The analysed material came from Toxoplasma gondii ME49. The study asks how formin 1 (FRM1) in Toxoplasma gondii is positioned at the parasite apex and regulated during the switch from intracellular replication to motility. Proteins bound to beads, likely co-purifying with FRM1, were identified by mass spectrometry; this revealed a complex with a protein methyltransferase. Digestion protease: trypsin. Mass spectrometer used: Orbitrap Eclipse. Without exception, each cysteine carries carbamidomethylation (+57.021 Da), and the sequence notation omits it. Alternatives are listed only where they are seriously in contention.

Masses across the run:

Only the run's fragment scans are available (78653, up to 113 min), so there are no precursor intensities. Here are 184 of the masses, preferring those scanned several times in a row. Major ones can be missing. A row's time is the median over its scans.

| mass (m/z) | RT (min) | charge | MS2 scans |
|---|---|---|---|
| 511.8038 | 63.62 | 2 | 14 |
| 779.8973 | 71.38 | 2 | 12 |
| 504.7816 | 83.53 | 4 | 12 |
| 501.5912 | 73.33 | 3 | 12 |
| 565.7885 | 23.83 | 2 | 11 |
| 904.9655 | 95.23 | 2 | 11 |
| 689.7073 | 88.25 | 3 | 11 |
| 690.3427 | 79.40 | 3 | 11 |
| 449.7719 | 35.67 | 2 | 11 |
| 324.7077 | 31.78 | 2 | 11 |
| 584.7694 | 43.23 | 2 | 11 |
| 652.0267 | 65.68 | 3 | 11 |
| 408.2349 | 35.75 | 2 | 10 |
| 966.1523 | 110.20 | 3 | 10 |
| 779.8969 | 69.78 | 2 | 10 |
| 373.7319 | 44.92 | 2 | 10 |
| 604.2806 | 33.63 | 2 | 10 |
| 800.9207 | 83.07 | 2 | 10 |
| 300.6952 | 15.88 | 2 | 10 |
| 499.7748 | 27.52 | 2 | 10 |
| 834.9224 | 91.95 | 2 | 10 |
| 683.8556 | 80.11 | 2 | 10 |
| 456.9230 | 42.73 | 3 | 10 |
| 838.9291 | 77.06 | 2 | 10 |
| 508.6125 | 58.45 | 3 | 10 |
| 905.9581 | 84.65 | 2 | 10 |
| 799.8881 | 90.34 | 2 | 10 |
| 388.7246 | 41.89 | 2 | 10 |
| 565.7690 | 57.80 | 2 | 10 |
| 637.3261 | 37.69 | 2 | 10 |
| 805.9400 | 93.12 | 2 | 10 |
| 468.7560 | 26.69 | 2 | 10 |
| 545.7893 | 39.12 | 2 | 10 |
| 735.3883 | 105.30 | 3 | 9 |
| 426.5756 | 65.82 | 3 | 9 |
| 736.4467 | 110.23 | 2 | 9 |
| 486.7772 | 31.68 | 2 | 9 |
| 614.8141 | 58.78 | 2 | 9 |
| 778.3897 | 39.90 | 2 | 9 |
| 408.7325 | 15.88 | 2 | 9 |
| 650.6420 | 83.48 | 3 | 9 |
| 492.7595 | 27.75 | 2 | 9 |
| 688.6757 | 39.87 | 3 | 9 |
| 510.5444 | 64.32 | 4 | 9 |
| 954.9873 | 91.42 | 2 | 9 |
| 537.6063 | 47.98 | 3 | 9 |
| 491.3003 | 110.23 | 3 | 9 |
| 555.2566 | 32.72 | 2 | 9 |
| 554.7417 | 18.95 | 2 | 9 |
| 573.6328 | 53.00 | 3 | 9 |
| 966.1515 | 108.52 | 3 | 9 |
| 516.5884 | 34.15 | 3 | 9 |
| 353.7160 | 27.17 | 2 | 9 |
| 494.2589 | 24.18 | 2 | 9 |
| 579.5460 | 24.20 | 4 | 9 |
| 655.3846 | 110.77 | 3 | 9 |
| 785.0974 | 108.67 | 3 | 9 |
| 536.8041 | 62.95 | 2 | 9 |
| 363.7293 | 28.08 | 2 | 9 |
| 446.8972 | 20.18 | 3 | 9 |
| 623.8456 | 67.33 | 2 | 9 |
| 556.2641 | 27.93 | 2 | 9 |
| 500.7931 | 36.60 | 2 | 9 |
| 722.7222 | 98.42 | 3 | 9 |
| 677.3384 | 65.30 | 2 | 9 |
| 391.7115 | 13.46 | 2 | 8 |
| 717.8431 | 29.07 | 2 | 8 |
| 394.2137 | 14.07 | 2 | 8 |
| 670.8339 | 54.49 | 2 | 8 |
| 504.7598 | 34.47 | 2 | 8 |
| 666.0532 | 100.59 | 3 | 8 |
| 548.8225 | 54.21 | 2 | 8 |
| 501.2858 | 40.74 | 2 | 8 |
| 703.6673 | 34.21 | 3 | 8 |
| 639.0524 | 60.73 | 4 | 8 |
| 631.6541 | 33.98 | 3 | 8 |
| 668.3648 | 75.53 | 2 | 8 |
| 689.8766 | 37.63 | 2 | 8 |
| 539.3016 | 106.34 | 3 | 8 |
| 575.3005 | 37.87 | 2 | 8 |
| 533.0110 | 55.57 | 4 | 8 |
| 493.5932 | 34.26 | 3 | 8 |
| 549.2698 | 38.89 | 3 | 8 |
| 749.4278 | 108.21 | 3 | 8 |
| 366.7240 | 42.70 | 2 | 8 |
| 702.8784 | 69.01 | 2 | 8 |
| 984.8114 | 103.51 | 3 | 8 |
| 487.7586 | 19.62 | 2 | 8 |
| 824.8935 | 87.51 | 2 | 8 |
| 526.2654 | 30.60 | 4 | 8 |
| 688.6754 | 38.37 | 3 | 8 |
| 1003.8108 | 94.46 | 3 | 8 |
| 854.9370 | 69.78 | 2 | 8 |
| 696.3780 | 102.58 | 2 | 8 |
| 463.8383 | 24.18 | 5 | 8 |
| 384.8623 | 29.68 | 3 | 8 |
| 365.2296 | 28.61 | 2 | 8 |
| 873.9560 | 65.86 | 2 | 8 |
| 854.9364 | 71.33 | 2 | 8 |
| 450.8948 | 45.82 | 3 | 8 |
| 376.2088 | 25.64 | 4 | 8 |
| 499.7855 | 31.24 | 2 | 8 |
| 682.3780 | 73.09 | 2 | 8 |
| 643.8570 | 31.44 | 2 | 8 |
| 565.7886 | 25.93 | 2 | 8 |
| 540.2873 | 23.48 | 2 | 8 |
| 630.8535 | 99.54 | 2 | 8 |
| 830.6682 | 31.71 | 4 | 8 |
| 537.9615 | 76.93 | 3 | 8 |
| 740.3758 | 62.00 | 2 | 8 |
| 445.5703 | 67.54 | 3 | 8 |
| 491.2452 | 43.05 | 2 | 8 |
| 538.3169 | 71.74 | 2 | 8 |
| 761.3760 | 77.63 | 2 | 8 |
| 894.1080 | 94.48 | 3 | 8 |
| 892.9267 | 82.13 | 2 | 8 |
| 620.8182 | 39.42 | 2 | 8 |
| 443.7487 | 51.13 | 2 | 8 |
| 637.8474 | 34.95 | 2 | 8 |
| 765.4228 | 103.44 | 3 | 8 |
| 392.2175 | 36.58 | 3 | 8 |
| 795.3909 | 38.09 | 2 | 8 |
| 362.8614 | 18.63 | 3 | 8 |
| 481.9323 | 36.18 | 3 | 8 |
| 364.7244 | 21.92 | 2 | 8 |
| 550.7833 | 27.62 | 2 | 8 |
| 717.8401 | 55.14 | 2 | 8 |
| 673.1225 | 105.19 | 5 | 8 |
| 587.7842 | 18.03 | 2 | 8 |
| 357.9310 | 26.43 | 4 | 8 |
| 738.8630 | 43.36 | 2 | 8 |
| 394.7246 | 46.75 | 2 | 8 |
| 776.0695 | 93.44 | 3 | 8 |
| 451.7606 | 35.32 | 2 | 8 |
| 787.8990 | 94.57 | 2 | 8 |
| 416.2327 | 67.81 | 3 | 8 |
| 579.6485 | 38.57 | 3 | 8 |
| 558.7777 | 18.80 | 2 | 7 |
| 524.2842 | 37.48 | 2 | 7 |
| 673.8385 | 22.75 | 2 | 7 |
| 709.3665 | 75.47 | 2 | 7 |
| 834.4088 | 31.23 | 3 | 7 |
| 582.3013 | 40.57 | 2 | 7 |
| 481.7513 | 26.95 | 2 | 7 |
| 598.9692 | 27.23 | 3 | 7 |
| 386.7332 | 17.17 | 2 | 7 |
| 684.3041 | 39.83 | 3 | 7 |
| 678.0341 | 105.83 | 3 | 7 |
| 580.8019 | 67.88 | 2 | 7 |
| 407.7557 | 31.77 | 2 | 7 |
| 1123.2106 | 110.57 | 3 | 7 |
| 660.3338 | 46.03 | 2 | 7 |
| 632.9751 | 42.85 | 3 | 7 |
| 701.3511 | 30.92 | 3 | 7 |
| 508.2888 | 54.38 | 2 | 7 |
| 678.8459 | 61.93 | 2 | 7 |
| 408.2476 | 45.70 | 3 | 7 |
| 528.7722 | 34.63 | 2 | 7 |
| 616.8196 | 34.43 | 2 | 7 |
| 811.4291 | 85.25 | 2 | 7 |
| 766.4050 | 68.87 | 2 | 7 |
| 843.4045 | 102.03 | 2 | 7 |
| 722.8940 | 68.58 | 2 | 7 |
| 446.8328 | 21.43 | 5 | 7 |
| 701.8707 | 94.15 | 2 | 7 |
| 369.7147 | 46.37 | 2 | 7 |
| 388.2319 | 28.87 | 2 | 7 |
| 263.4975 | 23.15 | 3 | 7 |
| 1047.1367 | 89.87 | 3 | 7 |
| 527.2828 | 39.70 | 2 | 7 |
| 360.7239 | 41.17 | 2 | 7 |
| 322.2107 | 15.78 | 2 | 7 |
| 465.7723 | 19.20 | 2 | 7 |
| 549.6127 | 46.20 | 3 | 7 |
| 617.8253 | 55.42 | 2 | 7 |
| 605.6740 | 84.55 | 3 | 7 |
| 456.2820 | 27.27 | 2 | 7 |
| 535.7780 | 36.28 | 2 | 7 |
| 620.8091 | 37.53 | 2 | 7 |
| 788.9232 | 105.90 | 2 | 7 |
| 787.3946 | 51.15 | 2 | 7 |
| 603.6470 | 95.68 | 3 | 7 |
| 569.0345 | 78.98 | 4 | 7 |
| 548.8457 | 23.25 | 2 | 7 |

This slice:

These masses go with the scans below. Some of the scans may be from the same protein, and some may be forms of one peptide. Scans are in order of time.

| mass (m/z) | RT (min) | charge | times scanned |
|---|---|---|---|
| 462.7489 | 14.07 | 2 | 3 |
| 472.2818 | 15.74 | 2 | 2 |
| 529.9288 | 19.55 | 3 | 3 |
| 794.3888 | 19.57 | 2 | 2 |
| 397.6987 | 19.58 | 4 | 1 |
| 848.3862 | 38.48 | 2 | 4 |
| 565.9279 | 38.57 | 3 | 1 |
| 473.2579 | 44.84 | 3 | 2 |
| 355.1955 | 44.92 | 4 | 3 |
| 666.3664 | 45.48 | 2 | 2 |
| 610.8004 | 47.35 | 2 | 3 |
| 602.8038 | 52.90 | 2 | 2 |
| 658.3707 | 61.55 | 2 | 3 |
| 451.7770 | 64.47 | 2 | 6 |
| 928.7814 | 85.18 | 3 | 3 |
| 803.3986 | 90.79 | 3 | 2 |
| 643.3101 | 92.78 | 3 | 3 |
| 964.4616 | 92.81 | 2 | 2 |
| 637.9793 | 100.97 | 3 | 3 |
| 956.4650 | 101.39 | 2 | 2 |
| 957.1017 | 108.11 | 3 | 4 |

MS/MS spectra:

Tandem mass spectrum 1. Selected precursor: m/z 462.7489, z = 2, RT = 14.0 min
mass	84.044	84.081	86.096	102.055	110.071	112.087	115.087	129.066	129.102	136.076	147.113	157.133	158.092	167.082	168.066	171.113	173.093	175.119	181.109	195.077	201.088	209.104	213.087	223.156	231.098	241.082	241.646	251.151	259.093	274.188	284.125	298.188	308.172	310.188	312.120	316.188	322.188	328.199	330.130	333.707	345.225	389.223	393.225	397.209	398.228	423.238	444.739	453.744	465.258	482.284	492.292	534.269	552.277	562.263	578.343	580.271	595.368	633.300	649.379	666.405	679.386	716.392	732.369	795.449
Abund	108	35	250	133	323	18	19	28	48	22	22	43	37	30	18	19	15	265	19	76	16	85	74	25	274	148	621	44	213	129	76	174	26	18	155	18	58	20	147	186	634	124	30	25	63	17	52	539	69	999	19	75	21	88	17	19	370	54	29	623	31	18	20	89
Ion assignments: 482.284 is y4; 345.225 is y3; 666.405 is y6; 241.646 is y4++; 453.744 is parent-H2O++; 595.368 is y5; 110.071 is imm H; 231.098 is a2; 175.119 is y1; 86.096 is imm L/I; 259.093 is b2; 333.707 is y6++; 298.188 is y5++; 312.120 is b3-H2O; 241.082 is b2-H2O; 330.130 is b3; 102.055 is a1; 274.188 is y2; 389.223 is y7-H2O++; 84.044 is imm E-H2O; 795.449 is y7; 562.263 is b5-H2O; 209.104 is int HA; 465.258 is y4-NH3; 398.228 is y7++; 322.188 is int ALH; 633.300 is b6-H2O; 251.151 is int LH; 158.092 is y1-NH3; 393.225 is int ALHA; 649.379 is y6-NH3; 308.172 is int HAV; 223.156 is int LH-CO; 552.277 is a5; 732.369 is b7-H2O; 328.199 is y3-NH3; 171.113 is int AV; 181.109 is int HA-CO; 580.271 is b5; 112.087 is imm R-NH3; 578.343 is y5-NH3; 201.088 is int EA; 173.093 is int EA-CO
Top hit: EEALHAVR
How sure: high

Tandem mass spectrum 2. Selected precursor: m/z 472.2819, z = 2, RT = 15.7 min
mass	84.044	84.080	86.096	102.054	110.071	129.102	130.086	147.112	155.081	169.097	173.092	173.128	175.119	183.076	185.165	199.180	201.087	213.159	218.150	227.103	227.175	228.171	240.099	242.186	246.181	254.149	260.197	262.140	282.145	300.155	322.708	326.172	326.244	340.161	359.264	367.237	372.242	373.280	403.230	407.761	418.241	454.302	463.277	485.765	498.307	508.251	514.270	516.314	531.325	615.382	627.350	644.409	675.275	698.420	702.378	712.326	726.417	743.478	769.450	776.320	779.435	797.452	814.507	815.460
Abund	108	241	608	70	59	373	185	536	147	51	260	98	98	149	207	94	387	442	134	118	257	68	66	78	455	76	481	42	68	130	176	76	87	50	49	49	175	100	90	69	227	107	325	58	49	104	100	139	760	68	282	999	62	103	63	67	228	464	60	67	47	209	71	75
Ion assignments: 644.409 is y5; 531.325 is y4; 86.096 is imm L/I; 147.112 is y1; 743.478 is y6; 213.159 is int VI; 201.087 is b2; 129.102 is y1-H2O; 463.277 is parent-H2O++; 173.092 is a2; 227.175 is int II; 84.080 is imm K-NH3; 418.241 is y3; 797.452 is b7; 185.165 is int VI-CO; 130.086 is y1-NH3; 322.708 is y5++; 372.242 is y6++; 183.076 is b2-H2O; 300.155 is b3; 84.044 is imm E-H2O; 199.180 is int II-CO; 326.244 is int VII; 814.507 is y7; 102.054 is a1; 407.761 is y7++; 282.145 is b3-H2O; 779.435 is b7-H2O; 262.140 is y2
Top hit: EAVIIRDK
How sure: high

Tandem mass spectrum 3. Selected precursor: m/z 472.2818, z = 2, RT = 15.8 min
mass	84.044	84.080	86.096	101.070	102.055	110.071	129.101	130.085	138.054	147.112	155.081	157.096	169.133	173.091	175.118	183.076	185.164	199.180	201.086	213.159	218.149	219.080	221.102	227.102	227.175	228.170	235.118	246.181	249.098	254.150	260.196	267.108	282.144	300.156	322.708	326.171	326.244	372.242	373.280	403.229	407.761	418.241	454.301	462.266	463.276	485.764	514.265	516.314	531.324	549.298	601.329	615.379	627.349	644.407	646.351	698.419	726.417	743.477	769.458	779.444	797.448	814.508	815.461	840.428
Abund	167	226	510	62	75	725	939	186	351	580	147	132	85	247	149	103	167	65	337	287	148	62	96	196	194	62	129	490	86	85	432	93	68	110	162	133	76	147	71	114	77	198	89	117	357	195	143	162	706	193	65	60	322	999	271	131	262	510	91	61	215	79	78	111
The same precursor as scan 2 and at about the same time. Shared peaks include scan 2's y3, y4, y5, y5++, y6, y6++, y7 and y7++.
Ion assignments: 644.407 is y5; 129.101 is y1-H2O; 531.324 is y4; 147.112 is y1; 86.096 is imm L/I; 743.477 is y6; 463.276 is parent-H2O++; 201.086 is b2; 213.159 is int VI; 173.091 is a2; 84.080 is imm K-NH3; 797.448 is b7; 418.241 is y3; 227.175 is int II; 130.085 is y1-NH3; 84.044 is imm E-H2O; 185.164 is int VI-CO; 322.708 is y5++; 372.242 is y6++; 300.156 is b3; 183.076 is b2-H2O; 769.458 is a7; 814.508 is y7; 407.761 is y7++; 326.244 is int VII; 102.055 is a1; 282.144 is b3-H2O; 199.180 is int II-CO; 779.444 is b7-H2O
Top hit: EAVIIRDK
How sure: high
Another precursor seems to contribute: GVAM(ox)NPVEHPHGGGNHQHIGHPSTVSR/6 at m/z 471.73, with 157.096 is b2; 175.118 is y1; 462.266 is y4; 549.298 is y5; 646.351 is y6; 840.428 is y8

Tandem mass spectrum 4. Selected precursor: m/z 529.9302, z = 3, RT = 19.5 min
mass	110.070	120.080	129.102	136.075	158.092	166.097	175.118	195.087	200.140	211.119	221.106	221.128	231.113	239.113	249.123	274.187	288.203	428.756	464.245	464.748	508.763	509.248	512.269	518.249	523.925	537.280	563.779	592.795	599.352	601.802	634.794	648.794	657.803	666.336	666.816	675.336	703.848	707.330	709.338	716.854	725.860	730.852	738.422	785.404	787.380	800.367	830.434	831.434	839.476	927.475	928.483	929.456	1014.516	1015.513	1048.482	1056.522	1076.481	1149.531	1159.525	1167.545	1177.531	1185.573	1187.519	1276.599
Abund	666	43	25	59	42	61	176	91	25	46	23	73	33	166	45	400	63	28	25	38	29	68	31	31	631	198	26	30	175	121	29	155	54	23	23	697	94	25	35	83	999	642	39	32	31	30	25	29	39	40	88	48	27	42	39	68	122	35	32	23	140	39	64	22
Ion assignments: 725.860 is y12++; 675.336 is y11++; 110.070 is imm H; 523.925 is parent-H2O+++; 274.187 is y2; 537.280 is y9++; 175.118 is y1; 599.352 is y5; 239.113 is b2; 648.794 is b11-H2O++; 601.802 is y10++; 716.854 is y12-H2O++; 221.128 is int TF-CO; 1056.522 is y9-NH3; 657.803 is b11++; 211.119 is a2; 249.123 is int TF; 120.080 is imm F; 158.092 is y1-NH3; 839.476 is y7-NH3; 738.422 is y6-NH3; 1185.573 is y10-NH3; 231.113 is int TF-H2O; 592.795 is y10-H2O++; 508.763 is y8++; 428.756 is y7++; 707.330 is b12++; 1167.545 is b10-H2O; 666.816 is y11-NH3++; 221.106 is b2-H2O; 666.336 is y11-H2O++
Top hit: HTFEGCTRPVEVR
How sure: high

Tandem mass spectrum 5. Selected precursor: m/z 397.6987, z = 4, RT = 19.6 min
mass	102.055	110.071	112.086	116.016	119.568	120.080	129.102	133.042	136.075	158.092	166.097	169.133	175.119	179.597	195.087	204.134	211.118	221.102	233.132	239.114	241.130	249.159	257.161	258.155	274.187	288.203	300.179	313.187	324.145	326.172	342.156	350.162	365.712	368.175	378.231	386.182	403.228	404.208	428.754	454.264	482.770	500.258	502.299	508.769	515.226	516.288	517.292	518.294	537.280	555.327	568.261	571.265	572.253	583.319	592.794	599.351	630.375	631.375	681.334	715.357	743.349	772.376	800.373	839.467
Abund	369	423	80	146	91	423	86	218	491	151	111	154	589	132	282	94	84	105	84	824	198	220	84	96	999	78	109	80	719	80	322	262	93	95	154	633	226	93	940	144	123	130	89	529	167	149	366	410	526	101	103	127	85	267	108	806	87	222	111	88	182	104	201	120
Same neutral mass as scan 4, at another charge and at about the same time. Recurring here: scan 4's b2, y1, y2, y5, y7++, y8++ and y9++.
Ion assignments: 274.187 is y2; 428.754 is y7++; 239.114 is b2; 599.351 is y5; 386.182 is b3; 175.119 is y1; 508.769 is y8++; 537.280 is y9++; 110.071 is imm H; 120.080 is imm F; 102.055 is imm E; 403.228 is y3; 133.042 is imm C(cam); 515.226 is b4; 378.231 is y6++; 158.092 is y1-NH3; 500.258 is y8-NH3++; 839.467 is y7-NH3; 300.179 is y5++; 592.794 is y10-H2O++; 221.102 is b2-H2O; 258.155 is int TR; 368.175 is b3-H2O; 502.299 is y4; 211.118 is a2; 257.161 is y2-NH3; 112.086 is imm R-NH3; 326.172 is int PVE
Top hit: HTFEGCTRPVEVR
How sure: high

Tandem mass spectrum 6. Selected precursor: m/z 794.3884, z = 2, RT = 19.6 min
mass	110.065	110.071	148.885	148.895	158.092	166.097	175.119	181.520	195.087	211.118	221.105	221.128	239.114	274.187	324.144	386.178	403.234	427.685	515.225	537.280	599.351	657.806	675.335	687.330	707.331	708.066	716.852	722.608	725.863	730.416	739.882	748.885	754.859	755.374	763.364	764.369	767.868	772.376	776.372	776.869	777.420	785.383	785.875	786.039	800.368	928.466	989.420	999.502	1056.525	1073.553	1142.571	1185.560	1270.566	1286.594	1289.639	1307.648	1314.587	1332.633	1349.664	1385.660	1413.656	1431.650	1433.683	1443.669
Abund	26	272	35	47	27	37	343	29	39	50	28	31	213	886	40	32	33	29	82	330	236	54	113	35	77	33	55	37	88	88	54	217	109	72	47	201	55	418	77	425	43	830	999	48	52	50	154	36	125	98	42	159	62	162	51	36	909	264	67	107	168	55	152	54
Same neutral mass as scan 5, in a different charge state and at about the same time. Recurring here: that scan's b2, b3, b4, y1, y2, y3, y5 and y9++.
Ion assignments: 785.875 is parent-NH3++; 1314.587 is b11; 274.187 is y2; 785.383 is parent-H2O++; 175.119 is y1; 537.280 is y9++; 110.071 is imm H; 1332.633 is y11-NH3; 599.351 is y5; 239.114 is b2; 1413.656 is b12; 1286.594 is a11; 989.420 is b8; 1433.683 is y12-NH3; 1056.525 is y9-NH3; 675.335 is y11++; 1385.660 is a12; 1073.553 is y9; 725.863 is y12++; 515.225 is b4; 707.331 is b12++; 1349.664 is y11; 716.852 is y12-H2O++; 211.118 is a2; 999.502 is y8-NH3; 403.234 is y3; 386.178 is b3; 221.105 is b2-H2O; 158.092 is y1-NH3
Top hit: HTFEGCTRPVEVR
How sure: high

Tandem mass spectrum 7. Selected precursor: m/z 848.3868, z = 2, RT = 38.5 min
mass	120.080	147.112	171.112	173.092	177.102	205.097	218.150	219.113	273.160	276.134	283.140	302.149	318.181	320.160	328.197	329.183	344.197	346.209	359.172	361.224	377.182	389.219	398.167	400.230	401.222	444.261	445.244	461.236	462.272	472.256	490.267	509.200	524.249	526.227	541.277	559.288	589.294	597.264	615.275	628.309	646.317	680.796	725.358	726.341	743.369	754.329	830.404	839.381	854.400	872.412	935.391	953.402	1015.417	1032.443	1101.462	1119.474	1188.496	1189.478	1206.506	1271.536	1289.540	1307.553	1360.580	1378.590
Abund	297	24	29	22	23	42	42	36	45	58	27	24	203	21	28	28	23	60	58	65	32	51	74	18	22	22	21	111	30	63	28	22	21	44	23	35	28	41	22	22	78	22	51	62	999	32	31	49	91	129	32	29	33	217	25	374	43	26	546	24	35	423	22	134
Ion assignments: 743.369 is y7; 1206.506 is y11; 1307.553 is y12; 1119.474 is y10; 120.080 is imm F; 1032.443 is y9; 318.181 is b3; 1378.590 is y13; 872.412 is y8; 461.236 is y4; 854.400 is y8-H2O; 646.317 is y6; 398.167 is int PGQD; 361.224 is a4; 472.256 is b5-H2O; 726.341 is y7-NH3; 346.209 is y3; 276.134 is int GFA; 725.358 is y7-H2O; 389.219 is b4; 839.381 is parent-H2O++; 526.227 is int PGQDQ; 1188.496 is y11-H2O; 205.097 is int GF; 218.150 is y2; 597.264 is int PGQDQA; 219.113 is int FA; 1289.540 is y12-H2O; 559.288 is b6-H2O; 1015.417 is y9-NH3; 754.329 is y14-H2O++; 377.182 is int GFAT; 935.391 is b9-H2O; 462.272 is a5; 953.402 is b9; 171.112 is b2; 328.197 is y3-H2O; 329.183 is y3-NH3; 490.267 is b5; 589.294 is y5; 283.140 is int PGQ; 1189.478 is y11-NH3; 1101.462 is y10-H2O; 302.149 is int FAT-H2O; 147.112 is y1; 177.102 is int GF-CO; 1360.580 is y13-H2O; 680.796 is y13-H2O++; 173.092 is int AT; 628.309 is y6-H2O; 320.160 is int FAT
Top hit: LGFATSSCEPGQDQAK
How sure: high

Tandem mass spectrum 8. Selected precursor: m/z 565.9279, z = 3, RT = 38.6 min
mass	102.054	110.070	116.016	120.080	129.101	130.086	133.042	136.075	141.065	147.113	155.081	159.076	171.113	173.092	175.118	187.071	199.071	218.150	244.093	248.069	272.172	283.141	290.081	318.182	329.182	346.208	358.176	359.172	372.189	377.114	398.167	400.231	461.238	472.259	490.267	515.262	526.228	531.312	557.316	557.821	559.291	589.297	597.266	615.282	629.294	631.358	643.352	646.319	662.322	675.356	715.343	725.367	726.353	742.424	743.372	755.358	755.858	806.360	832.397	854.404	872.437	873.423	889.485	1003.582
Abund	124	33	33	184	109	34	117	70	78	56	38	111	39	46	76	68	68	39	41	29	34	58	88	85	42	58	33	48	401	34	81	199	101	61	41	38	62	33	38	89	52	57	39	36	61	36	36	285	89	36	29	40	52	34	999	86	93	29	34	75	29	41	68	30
Same neutral mass as scan 7, at another charge and at about the same time. The peaks in common include that scan's b5, y1, y2, y3, y4, y5, y6 and y7.
Ion assignments: 743.372 is y7; 372.189 is y7++; 646.319 is y6; 120.080 is imm F; 102.054 is imm E; 133.042 is imm C(cam); 129.101 is y1-H2O; 461.238 is y4; 290.081 is int CE; 318.182 is b3; 398.167 is int PGQD; 854.404 is y8-H2O; 526.228 is int PGQDQ; 472.259 is b5-H2O; 629.294 is y6-NH3; 283.141 is int PGQ; 346.208 is y3; 589.297 is y5; 147.113 is y1; 726.353 is y7-NH3; 559.291 is b6-H2O; 173.092 is int AT; 329.182 is y3-NH3; 490.267 is b5; 725.367 is y7-H2O; 218.150 is y2; 171.113 is b2; 597.266 is int PGQDQA; 155.081 is int PG; 130.086 is y1-NH3; 377.114 is int SCE; 806.360 is b8-H2O; 248.069 is int SC
Top hit: LGFATSSCEPGQDQAK
How sure: high
Another precursor seems to contribute: GEGECCLFVKDPQR/3 at m/z 565.59, with 175.118 is y1; 187.071 is b2; 244.093 is b3; 400.231 is y3; 515.262 is y4; 643.352 is y5; 742.424 is y6

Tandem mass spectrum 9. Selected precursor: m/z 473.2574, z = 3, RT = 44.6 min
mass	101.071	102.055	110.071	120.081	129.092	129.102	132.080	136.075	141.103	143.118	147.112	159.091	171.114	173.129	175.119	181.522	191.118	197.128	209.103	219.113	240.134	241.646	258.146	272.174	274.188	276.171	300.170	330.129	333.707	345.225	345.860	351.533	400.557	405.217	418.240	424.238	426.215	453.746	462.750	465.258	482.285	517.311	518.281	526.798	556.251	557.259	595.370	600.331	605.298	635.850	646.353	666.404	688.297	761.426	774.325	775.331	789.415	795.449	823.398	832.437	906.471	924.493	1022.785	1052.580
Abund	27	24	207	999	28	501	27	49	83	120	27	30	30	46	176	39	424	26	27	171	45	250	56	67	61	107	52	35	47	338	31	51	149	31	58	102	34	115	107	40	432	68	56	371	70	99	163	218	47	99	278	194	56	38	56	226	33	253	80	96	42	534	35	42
Against scan 1, this peptide measures about 493.27 Da heavier. Shared peaks include that scan's y2, y3, y4, y4++, y5, y6, y6++ and y7. Shifted by that mass: that scan's b3 to 823.398 (b7 here).
Ion assignments: 120.081 is imm F; 924.493 is y8; 482.285 is y4; 191.118 is a2; 526.798 is y9++; 345.225 is y3; 795.449 is y7; 241.646 is y4++; 600.331 is y10++; 110.071 is imm H; 666.404 is y6; 175.119 is y1; 219.113 is b2; 595.370 is y5; 400.557 is y10+++; 143.118 is int AV-CO; 453.746 is y8-H2O++; 462.750 is y8++; 276.171 is int FK; 424.238 is y11+++; 635.850 is y11++; 823.398 is b7; 274.188 is y2; 518.281 is y9-NH3++; 258.146 is int KE; 351.533 is y9+++; 333.707 is y6++; 240.134 is int KE-H2O; 1052.580 is y9; 465.258 is y4-NH3; 330.129 is int EEA; 405.217 is int FKE; 171.114 is int AV; 209.103 is int HA; 102.055 is imm E
Top hit: FAFKEEALHAVR
How sure: high

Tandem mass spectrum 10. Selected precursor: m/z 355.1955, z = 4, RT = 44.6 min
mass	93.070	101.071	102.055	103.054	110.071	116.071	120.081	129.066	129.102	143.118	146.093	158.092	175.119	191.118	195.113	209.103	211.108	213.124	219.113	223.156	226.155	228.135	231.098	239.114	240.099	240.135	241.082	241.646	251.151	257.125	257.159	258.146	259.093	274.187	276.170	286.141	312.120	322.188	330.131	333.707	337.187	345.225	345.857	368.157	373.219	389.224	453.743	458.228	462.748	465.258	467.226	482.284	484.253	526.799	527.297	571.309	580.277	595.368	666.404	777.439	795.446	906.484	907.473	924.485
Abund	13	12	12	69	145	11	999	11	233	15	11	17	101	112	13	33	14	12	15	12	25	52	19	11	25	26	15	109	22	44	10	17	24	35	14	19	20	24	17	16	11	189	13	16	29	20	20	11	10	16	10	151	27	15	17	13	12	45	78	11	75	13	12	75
Same neutral mass as scan 9, at another charge and at about the same time. Recurring here: scan 9's y4++, y5, y6, y6++, y7, y8, y8++ and y9++.
Ion assignments: 120.081 is imm F; 345.225 is y3; 482.284 is y4; 110.071 is imm H; 191.118 is a2; 241.646 is y4++; 175.119 is y1; 666.404 is y6; 924.485 is y8; 795.446 is y7; 595.368 is y5; 274.187 is y2; 209.103 is int HA; 240.135 is int KE-H2O; 322.188 is int ALH; 259.093 is int EE; 251.151 is int LH; 312.120 is int EEA-H2O; 453.743 is y8-H2O++; 389.224 is y7-H2O++; 231.098 is int EE-CO; 527.297 is y9++ iso1; 258.146 is int KE; 330.131 is int EEA; 158.092 is y1-NH3; 465.258 is y4-NH3; 333.707 is y6++; 241.082 is int EE-H2O; 526.799 is y9++; 219.113 is b2; 276.170 is int FK; 906.484 is y8-H2O; 223.156 is int LH-CO; 102.055 is imm E; 777.439 is y7-H2O; 458.228 is int KEEA; 462.748 is y8++; 257.159 is y2-NH3
Top hit: FAFKEEALHAVR
How sure: high

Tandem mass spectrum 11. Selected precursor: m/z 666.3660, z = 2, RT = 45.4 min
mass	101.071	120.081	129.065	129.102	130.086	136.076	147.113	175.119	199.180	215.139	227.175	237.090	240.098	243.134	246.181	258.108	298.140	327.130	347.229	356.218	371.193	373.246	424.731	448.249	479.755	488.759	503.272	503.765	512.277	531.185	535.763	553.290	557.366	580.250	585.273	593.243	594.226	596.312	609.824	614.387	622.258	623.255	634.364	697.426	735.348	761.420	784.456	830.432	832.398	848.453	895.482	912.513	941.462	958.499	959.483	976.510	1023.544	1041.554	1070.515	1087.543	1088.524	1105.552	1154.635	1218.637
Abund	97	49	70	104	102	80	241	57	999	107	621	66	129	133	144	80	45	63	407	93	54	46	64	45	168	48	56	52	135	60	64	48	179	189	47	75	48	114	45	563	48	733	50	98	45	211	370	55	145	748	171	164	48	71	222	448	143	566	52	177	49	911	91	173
Ion assignments: 199.180 is a2; 1105.552 is y10; 848.453 is y8; 227.175 is b2; 1041.554 is y10-CH4SO; 614.387 is y6; 976.510 is y9; 347.229 is y3; 784.456 is y8-CH4SO; 147.113 is y1; 959.483 is y9-NH3; 761.420 is y7; 557.366 is y5; 1087.543 is y10-H2O; 1218.637 is y11; 479.755 is y9-H2O++; 912.513 is y9-CH4SO; 246.181 is y2; 243.134 is int LE; 240.098 is int EQ-H2O; 215.139 is int IT; 129.102 is y1-H2O; 130.086 is y1-NH3; 697.426 is y7-CH4SO; 101.071 is imm Q; 356.218 is b3; 1154.635 is y11-CH4SO; 258.108 is int EQ; 958.499 is y9-H2O; 424.731 is y8++; 371.193 is int LEQ; 634.364 is parent-CH4SO++; 1088.524 is y10-NH3; 488.759 is y9++; 609.824 is y11++
Top hit: ILEQSM(ox)GPITVK
How sure: high

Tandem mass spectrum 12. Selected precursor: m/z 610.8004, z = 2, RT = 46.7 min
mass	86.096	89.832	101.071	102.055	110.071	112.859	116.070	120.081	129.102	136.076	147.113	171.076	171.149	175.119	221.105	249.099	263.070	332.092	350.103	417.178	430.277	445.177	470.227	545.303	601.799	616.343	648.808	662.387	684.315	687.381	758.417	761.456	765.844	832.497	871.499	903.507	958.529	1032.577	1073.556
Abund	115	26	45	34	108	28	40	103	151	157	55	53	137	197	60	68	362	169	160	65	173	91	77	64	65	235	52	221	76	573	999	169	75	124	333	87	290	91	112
Ion assignments: 758.417 is y8; 687.381 is y7; 263.070 is b2; 871.499 is y9; 958.529 is y10; 616.343 is y6; 175.119 is y1; 430.277 is y4; 332.092 is b3-H2O; 350.103 is b3; 86.096 is imm L/I; 1073.556 is y11; 445.177 is b4-H2O; 470.227 is b5-CH4SO; 601.799 is parent-H2O++; 545.303 is y5
Top hit: M(ox)DSIAAADAAIR
How sure: high

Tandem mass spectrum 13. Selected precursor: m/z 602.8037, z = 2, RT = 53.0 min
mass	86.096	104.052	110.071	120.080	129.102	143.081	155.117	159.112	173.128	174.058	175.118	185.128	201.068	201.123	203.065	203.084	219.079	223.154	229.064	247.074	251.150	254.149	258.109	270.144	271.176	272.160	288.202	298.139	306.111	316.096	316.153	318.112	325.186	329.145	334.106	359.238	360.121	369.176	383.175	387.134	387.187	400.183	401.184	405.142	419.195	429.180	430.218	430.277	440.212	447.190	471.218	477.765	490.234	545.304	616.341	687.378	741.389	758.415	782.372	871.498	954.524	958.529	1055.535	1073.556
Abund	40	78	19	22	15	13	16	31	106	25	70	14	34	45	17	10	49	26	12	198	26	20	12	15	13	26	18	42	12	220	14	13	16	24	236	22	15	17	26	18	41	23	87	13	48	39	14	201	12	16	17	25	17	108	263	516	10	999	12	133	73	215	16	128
Relative to scan 12, the neutral mass is about 15.99 Da lighter. Shared peaks include that scan's y4, y5, y6, y7, y8, y9, y10 and y11. Shifted by that mass: scan 12's b2 to 247.074, b3 to 334.106.
Ion assignments: 758.415 is y8; 687.378 is y7; 616.341 is y6; 334.106 is b3; 316.096 is b3-H2O; 958.529 is y10; 430.277 is y4; 247.074 is b2; 871.498 is y9; 1073.556 is y11; 545.304 is y5; 173.128 is int SI-CO; 104.052 is imm M; 175.118 is y1; 219.079 is a2; 419.195 is a4; 201.123 is int SI; 387.187 is int DSIA; 86.096 is imm L/I; 429.180 is b4-H2O; 272.160 is int SIA; 329.145 is int AAAD; 359.238 is y3; 254.149 is int SIA-H2O; 288.202 is y2; 203.065 is int DS; 447.190 is b4; 185.128 is int IA; 271.176 is y2-NH3; 143.081 is int AA; 258.109 is int AAD; 229.064 is b2-H2O; 306.111 is a3; 741.389 is y8-NH3
Top hit: MDSIAAADAAIR
How sure: high

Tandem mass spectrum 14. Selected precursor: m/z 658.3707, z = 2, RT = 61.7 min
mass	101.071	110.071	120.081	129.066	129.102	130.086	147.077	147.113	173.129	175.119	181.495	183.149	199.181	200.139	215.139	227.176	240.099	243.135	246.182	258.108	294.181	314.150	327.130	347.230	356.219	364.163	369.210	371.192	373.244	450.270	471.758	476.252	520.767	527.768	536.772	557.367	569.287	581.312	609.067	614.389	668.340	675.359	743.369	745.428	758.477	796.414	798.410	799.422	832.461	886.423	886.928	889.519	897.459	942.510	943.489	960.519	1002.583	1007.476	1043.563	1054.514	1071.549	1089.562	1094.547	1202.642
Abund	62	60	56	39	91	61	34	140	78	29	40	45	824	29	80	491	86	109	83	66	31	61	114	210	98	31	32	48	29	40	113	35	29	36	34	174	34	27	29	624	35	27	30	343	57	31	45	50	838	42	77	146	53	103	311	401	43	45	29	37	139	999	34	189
Compared with scan 11, this peptide measures about 15.99 Da lighter. Recurring here: scan 11's b2, b3, y1, y2, y3, y5 and y6. Shifted by that mass: that scan's y7 to 745.428, y8 to 832.461, y9 to 960.519, y10 to 1089.562, y11 to 1202.642.
Ion assignments: 1089.562 is y10; 832.461 is y8; 199.181 is a2; 614.389 is y6; 227.176 is b2; 960.519 is y9; 745.428 is y7; 943.489 is y9-NH3; 347.230 is y3; 1202.642 is y11; 557.367 is y5; 147.113 is y1; 1071.549 is y10-H2O; 471.758 is y9-H2O++; 243.135 is int LE; 942.510 is y9-H2O; 356.219 is b3; 129.102 is y1-H2O; 240.099 is int EQ-H2O; 246.182 is y2; 215.139 is int IT; 258.108 is int EQ; 101.071 is imm Q; 130.086 is y1-NH3; 371.192 is int LEQ; 536.772 is y10-NH3++
Top hit: ILEQSMGPITVK
How sure: high

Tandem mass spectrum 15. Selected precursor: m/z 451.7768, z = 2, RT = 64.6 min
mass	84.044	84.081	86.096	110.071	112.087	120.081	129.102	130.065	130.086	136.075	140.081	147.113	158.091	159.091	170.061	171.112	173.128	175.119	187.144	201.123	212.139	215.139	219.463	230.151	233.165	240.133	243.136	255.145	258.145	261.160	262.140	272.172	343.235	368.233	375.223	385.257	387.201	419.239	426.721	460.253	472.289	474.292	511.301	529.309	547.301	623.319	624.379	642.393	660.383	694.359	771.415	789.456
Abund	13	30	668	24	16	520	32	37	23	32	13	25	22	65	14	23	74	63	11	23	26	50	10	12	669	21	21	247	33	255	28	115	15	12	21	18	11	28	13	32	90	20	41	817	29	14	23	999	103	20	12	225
Ion assignments: 642.393 is y6; 529.309 is y5; 233.165 is a2; 86.096 is imm L/I; 120.081 is imm F; 261.160 is b2; 255.145 is y2-NH3; 789.456 is y7; 272.172 is y2; 472.289 is y4; 173.128 is int SI-CO; 175.119 is y1; 511.301 is y5-H2O; 258.145 is int IGS; 201.123 is int SI; 624.379 is y6-H2O; 171.112 is int IG; 158.091 is y1-NH3; 240.133 is int IGS-H2O; 385.257 is y3; 112.087 is imm R-NH3; 368.233 is y3-NH3
Top hit: LFIGSIPR
How sure: high

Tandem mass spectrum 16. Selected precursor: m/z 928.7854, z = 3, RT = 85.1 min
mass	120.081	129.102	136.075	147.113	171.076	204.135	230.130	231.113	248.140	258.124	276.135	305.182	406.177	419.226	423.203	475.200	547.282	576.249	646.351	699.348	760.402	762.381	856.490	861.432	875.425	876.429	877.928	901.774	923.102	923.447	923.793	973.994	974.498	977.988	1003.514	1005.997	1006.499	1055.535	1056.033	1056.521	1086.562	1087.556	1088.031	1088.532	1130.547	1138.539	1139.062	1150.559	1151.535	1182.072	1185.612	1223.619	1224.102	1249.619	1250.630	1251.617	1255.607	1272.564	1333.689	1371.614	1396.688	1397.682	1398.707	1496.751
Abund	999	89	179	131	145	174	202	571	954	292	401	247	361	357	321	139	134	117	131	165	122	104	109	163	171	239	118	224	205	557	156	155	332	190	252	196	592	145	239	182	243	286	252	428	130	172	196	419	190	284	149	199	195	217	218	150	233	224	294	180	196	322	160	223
Ion assignments: 120.081 is imm F; 248.140 is a2; 1150.559 is y10; 276.135 is b2; 406.177 is b3-NH3; 419.226 is y4; 974.498 is y18-CH4SO++ iso1; 1397.682 is y12 iso1; 423.203 is b3; 258.124 is b2-H2O; 1087.556 is y10-CH4SO iso1; 1003.514 is y9; 305.182 is y3; 1086.562 is y10-CH4SO; 1250.630 is y11 iso1; 1249.619 is y11; 923.102 is parent-NH3+++; 1005.997 is y18++; 1396.688 is y12; 1371.614 is b12-NH3; 136.075 is imm Y; 204.135 is y2; 875.425 is y8; 973.994 is y18-CH4SO++; 547.282 is y5; 646.351 is y6; 147.113 is y1; 760.402 is y7; 129.102 is y1-H2O
Top hit: QFFSTYGTVEEVFVM(ox)KDNVQNTGK
How sure: fairly high

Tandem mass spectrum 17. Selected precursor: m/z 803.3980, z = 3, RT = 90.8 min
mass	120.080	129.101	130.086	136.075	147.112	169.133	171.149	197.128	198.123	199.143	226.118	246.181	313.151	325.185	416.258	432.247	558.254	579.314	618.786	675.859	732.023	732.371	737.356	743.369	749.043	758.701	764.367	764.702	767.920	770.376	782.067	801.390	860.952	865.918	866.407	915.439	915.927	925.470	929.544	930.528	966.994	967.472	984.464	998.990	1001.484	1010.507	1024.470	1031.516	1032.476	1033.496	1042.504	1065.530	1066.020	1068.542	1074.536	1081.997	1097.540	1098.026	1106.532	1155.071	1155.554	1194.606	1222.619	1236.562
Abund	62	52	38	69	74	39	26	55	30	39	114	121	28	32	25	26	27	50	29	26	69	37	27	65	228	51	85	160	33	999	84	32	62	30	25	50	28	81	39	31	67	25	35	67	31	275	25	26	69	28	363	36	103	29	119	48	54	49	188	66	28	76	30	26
Ion assignments: 770.376 is y20+++; 1042.504 is y18++; 1010.507 is y18-CH4SO++; 1106.532 is y19++; 246.181 is y2; 1074.536 is y19-CH4SO++; 782.067 is parent-CH4SO+++; 925.470 is y16++; 1194.606 is y10; 147.112 is y1; 966.994 is y17-CH4SO++; 998.990 is y17++; 1155.071 is y20++; 120.080 is imm F; 860.952 is y15++; 197.128 is b2; 1097.540 is y9; 129.101 is y1-H2O; 579.314 is y5; 915.439 is b16++; 1098.026 is y19-NH3++; 1081.997 is b19++; 169.133 is a2; 130.086 is y1-NH3; 984.464 is y8; 767.920 is y13++; 325.185 is b3; 313.151 is int PQS; 1033.496 is y18-H2O++; 432.247 is y4; 675.859 is y11++
Top hit: VPQSM(ox)EDAALRPIFEEFGEVK
How sure: high

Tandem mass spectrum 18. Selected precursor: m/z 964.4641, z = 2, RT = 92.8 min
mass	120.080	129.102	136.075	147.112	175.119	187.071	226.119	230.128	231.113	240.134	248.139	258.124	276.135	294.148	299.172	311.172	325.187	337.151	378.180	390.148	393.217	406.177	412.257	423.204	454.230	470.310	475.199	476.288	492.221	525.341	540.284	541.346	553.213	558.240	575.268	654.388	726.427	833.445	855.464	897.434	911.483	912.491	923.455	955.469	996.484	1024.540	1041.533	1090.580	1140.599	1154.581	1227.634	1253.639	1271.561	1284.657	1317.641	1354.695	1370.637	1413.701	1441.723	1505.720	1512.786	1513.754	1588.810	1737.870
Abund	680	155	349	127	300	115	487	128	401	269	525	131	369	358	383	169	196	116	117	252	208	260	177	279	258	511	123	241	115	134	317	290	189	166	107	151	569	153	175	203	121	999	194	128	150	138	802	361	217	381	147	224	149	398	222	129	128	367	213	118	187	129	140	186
Relative to scan 16, this peptide measures about 856.42 Da lighter. The peaks in common include scan 16's b2, b3 and y1.
Ion assignments: 120.080 is imm F; 248.139 is a2; 1154.581 is y10; 276.135 is b2; 1090.580 is y10-CH4SO; 294.148 is y2; 136.075 is imm Y; 540.284 is y4; 423.204 is b3; 406.177 is b3-NH3; 476.288 is y4-CH4SO; 1253.639 is y11-CH4SO; 1317.641 is y11; 1441.723 is y13-CH4SO; 393.217 is y3; 897.434 is y7; 129.102 is y1-H2O; 833.445 is y7-CH4SO; 1271.561 is b11-H2O; 258.124 is b2-H2O; 1354.695 is y12-CH4SO; 1370.637 is b12-H2O; 147.112 is y1; 1505.720 is y13; 492.221 is b4-H2O
Top hit: QFFSTYGTVEEVFVM(ox)K
How sure: high
Another precursor seems to contribute: GLQLLEAGELEPQVEGSVEGEGQAPVVR/3 at m/z 964.17, with 175.119 is y1; 299.172 is b3; 412.257 is b4; 470.310 is y4; 525.341 is b5; 541.346 is y5; 726.427 is y7; 855.464 is y8; 911.483 is b9; 912.491 is y9; 1041.533 is y10; 1140.599 is y11; 1227.634 is y12; 1284.657 is y13; 1413.701 is y14; 1737.870 is y17

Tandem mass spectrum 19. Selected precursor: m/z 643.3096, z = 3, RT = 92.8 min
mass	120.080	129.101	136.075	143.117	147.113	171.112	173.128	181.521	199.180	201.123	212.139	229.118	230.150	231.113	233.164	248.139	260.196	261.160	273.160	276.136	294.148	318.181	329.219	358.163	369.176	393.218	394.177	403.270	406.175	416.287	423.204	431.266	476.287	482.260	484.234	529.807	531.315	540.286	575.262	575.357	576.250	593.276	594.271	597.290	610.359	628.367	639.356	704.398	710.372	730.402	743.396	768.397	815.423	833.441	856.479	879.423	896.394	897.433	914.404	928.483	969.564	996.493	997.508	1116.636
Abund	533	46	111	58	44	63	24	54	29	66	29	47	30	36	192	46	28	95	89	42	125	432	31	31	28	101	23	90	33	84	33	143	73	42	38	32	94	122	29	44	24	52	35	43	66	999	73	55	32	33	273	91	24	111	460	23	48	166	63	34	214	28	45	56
The same neutral mass as scan 18, in a different charge state and at about the same time. Shared peaks include scan 18's b2, b3, y1, y2, y3, y4 and y7.
Ion assignments: 120.080 is imm F; 897.433 is y7; 294.148 is y2; 540.286 is y4; 833.441 is y7-CH4SO; 136.075 is imm Y; 393.218 is y3; 768.397 is y6; 639.356 is y5; 476.287 is y4-CH4SO; 914.404 is b8-H2O; 704.398 is y6-CH4SO; 593.276 is b5-H2O; 129.101 is y1-H2O; 248.139 is a2; 575.357 is y5-CH4SO; 147.113 is y1; 276.136 is b2; 406.175 is b3-NH3; 423.204 is b3; 358.163 is int VEE; 329.219 is y3-CH4SO; 230.150 is y2-CH4SO; 879.423 is y7-H2O; 394.177 is int FVM(ox)
Top hit: QFFSTYGTVEEVFVM(ox)K
How sure: high

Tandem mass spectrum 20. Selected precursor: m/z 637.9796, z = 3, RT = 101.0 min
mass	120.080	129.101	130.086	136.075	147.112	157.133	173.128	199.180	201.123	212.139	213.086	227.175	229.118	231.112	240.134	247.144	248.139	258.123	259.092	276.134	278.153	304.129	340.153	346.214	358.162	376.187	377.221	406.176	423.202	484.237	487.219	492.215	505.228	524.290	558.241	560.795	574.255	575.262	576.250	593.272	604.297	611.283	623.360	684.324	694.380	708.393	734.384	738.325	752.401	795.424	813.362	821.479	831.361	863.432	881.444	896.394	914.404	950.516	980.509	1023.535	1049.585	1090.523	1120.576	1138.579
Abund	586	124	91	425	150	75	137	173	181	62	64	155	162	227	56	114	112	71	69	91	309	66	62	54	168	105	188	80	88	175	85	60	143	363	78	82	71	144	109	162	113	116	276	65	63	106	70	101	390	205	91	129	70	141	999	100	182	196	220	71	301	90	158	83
Against scan 19, the neutral mass is about 15.99 Da lighter. The peaks in common include that scan's b2, b3 and y1. Shifted by that mass: scan 19's y2 to 278.153, y3 to 377.221, y4 to 524.290, y5 to 623.360, y6 to 752.401.
Ion assignments: 881.444 is y7; 120.080 is imm F; 136.075 is imm Y; 752.401 is y6; 524.290 is y4; 278.153 is y2; 623.360 is y5; 980.509 is y8; 377.221 is y3; 914.404 is b8-H2O; 201.123 is int TV; 358.162 is int VEE; 593.272 is b5-H2O; 229.118 is int VE; 1120.576 is y10-H2O; 147.112 is y1; 505.228 is int EEVF; 863.432 is y7-H2O; 173.128 is int TV-CO; 129.101 is y1-H2O; 611.283 is b5; 247.144 is int VF; 248.139 is a2; 376.187 is int EVF; 813.362 is b7-H2O; 130.086 is y1-NH3; 276.134 is b2; 423.202 is b3; 1138.579 is y10; 406.176 is b3-NH3; 258.123 is b2-H2O; 734.384 is y6-H2O; 831.361 is b7; 259.092 is int EE; 340.153 is int VEE-H2O; 346.214 is int VFV
Top hit: QFFSTYGTVEEVFVMK
How sure: high

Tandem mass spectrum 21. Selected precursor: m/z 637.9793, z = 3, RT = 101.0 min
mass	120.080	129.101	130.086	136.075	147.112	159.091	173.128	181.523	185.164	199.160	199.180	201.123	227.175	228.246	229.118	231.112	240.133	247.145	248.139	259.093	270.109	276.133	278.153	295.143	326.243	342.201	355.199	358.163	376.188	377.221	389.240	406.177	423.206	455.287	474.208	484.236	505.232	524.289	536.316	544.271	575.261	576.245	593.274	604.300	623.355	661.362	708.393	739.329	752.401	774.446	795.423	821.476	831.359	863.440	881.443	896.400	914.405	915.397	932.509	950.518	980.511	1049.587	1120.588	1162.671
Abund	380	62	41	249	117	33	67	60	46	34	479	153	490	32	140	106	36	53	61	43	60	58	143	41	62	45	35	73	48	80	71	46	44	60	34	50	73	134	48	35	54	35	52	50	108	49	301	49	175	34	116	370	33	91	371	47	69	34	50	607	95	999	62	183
Same precursor as scan 20 and at about the same time. Shared peaks include that scan's y1, y2, y3, y4, y5, y6, y7 and y8.
Ion assignments: 120.080 is imm F; 881.443 is y7; 136.075 is imm Y; 752.401 is y6; 278.153 is y2; 524.289 is y4; 147.112 is y1; 623.355 is y5; 980.511 is y8; 863.440 is y7-H2O; 377.221 is y3; 358.163 is int VEE; 914.405 is b8-H2O; 129.101 is y1-H2O; 248.139 is a2; 276.133 is b2; 593.274 is b5-H2O; 376.188 is int EVF; 406.177 is b3-NH3; 423.206 is b3; 130.086 is y1-NH3; 831.359 is b7
Top hit: QFFSTYGTVEEVFVMK
How sure: high

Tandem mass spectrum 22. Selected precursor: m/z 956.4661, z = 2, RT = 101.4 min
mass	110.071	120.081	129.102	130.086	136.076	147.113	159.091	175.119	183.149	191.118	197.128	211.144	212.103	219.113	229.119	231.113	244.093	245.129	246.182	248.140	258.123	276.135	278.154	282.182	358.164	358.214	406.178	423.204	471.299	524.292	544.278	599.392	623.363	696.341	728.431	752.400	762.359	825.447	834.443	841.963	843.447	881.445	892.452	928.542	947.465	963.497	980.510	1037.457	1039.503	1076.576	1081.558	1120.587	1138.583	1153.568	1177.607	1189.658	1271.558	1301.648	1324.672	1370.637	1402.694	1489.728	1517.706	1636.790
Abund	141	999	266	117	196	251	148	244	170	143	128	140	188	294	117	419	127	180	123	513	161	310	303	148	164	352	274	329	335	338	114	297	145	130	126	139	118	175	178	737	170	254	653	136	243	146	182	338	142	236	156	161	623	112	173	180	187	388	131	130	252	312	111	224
The same neutral mass as scan 20, at another charge and at about the same time. Recurring here: scan 20's y1, y2, y4, y5, y6, y7, y8 and y10.
Ion assignments: 120.081 is imm F; 1138.583 is y10; 248.140 is a2; 1301.648 is y11; 524.292 is y4; 423.204 is b3; 1489.728 is y13; 276.135 is b2; 278.154 is y2; 406.178 is b3-NH3; 129.102 is y1-H2O; 881.445 is y7; 1402.694 is y12; 147.113 is y1; 947.465 is parent-H2O++; 1636.790 is y14; 136.076 is imm Y; 1271.558 is b11-H2O; 980.510 is y8; 358.164 is int VEE; 258.123 is b2-H2O; 1081.558 is y9; 963.497 is y8-NH3; 623.363 is y5; 752.400 is y6; 1370.637 is b12-H2O; 130.086 is y1-NH3; 229.119 is int VE; 1517.706 is b13-H2O
Top hit: QFFSTYGTVEEVFVMK
How sure: high

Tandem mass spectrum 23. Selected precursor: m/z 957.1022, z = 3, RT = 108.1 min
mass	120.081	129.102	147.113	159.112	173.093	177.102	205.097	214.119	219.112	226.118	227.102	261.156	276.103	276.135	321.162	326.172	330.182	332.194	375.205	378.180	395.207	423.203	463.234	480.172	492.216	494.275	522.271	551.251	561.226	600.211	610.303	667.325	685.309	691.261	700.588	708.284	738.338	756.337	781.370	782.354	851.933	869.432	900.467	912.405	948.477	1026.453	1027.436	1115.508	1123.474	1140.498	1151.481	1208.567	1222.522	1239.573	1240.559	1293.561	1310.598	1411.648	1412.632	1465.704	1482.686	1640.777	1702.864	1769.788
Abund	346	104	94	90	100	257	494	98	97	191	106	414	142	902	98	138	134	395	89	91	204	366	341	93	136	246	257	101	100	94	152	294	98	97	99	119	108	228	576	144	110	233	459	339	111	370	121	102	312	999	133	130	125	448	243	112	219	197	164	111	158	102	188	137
Ion assignments: 1140.498 is y11; 276.135 is b3; 781.370 is y8; 205.097 is b2; 1239.573 is y12; 261.156 is y3; 332.194 is y4; 1026.453 is y10; 423.203 is b4; 120.081 is imm F; 463.234 is y5; 912.405 is y9; 1123.474 is y11-NH3; 667.325 is y7; 177.102 is a2; 522.271 is b5; 494.275 is a5; 1310.598 is y13; 395.207 is a4; 1411.648 is y14; 1482.686 is y15; 610.303 is y6; 1769.788 is y18; 1293.561 is y13-NH3; 129.102 is y1-H2O; 173.093 is int AT; 214.119 is int NV; 219.112 is int FA; 147.113 is y1; 480.172 is int SYDN
Top hit: GFAFVSYDNVESAATAVNNMNGFMAGGK
How sure: high

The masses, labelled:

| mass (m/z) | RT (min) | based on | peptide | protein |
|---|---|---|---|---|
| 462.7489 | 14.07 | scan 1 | EEALHAVR | RNA recognition motif-containing protein (S8FBK6) |
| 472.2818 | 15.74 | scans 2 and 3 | EAVIIRDK | RNA recognition motif-containing protein (S8FBK6) |
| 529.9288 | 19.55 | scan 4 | HTFEGCTRPVEVR | RNA recognition motif-containing protein (S8FBK6) |
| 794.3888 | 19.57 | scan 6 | HTFEGCTRPVEVR | RNA recognition motif-containing protein (S8FBK6) |
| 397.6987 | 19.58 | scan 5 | HTFEGCTRPVEVR | RNA recognition motif-containing protein (S8FBK6) |
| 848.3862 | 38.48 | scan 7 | LGFATSSCEPGQDQAK | RNA recognition motif-containing protein (S8FBK6) |
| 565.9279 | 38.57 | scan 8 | LGFATSSCEPGQDQAK | RNA recognition motif-containing protein (S8FBK6) |
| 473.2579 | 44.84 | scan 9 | FAFKEEALHAVR | RNA recognition motif-containing protein (S8FBK6) |
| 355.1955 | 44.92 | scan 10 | FAFKEEALHAVR | RNA recognition motif-containing protein (S8FBK6) |
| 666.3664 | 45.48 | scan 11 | ILEQSM(ox)GPITVK | RNA recognition motif-containing protein (S8FBK6) |
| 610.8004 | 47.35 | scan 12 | M(ox)DSIAAADAAIR | RNA recognition motif-containing protein (S8FBK6) |
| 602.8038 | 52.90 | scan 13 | MDSIAAADAAIR | RNA recognition motif-containing protein (S8FBK6) |
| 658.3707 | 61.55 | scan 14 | ILEQSMGPITVK | RNA recognition motif-containing protein (S8FBK6) |
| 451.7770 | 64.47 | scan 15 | LFIGSIPR | RNA recognition motif-containing protein (S8FBK6) |
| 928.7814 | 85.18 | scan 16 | QFFSTYGTVEEVFVM(ox)KDNVQNTGK | RNA recognition motif-containing protein (S8FBK6) |
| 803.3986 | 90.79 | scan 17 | VPQSM(ox)EDAALRPIFEEFGEVK | RNA recognition motif-containing protein (S8FBK6) |
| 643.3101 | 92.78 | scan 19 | QFFSTYGTVEEVFVM(ox)K | RNA recognition motif-containing protein (S8FBK6) |
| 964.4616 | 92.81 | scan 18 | QFFSTYGTVEEVFVM(ox)K | RNA recognition motif-containing protein (S8FBK6) |
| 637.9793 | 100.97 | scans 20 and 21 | QFFSTYGTVEEVFVMK | RNA recognition motif-containing protein (S8FBK6) |
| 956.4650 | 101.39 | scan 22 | QFFSTYGTVEEVFVMK | RNA recognition motif-containing protein (S8FBK6) |
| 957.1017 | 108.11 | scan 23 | GFAFVSYDNVESAATAVNNMNGFMAGGK | RNA recognition motif-containing protein (S8FBK6) |

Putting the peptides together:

- Scans 1, 2, 3, 4, 5, 6, 7, 8, 9, 10, 11, 12, 13, 14, 15, 16, 17, 18, 19, 20, 21, 22 and 23: 12 peptides of RNA recognition motif-containing protein (TGME49_321500, S8FBK6). These scans cover residues 44-72, 85-96, 103-114, 123-146, 155-178, 185-196, 202-214 and 387-414 of its 475 residues.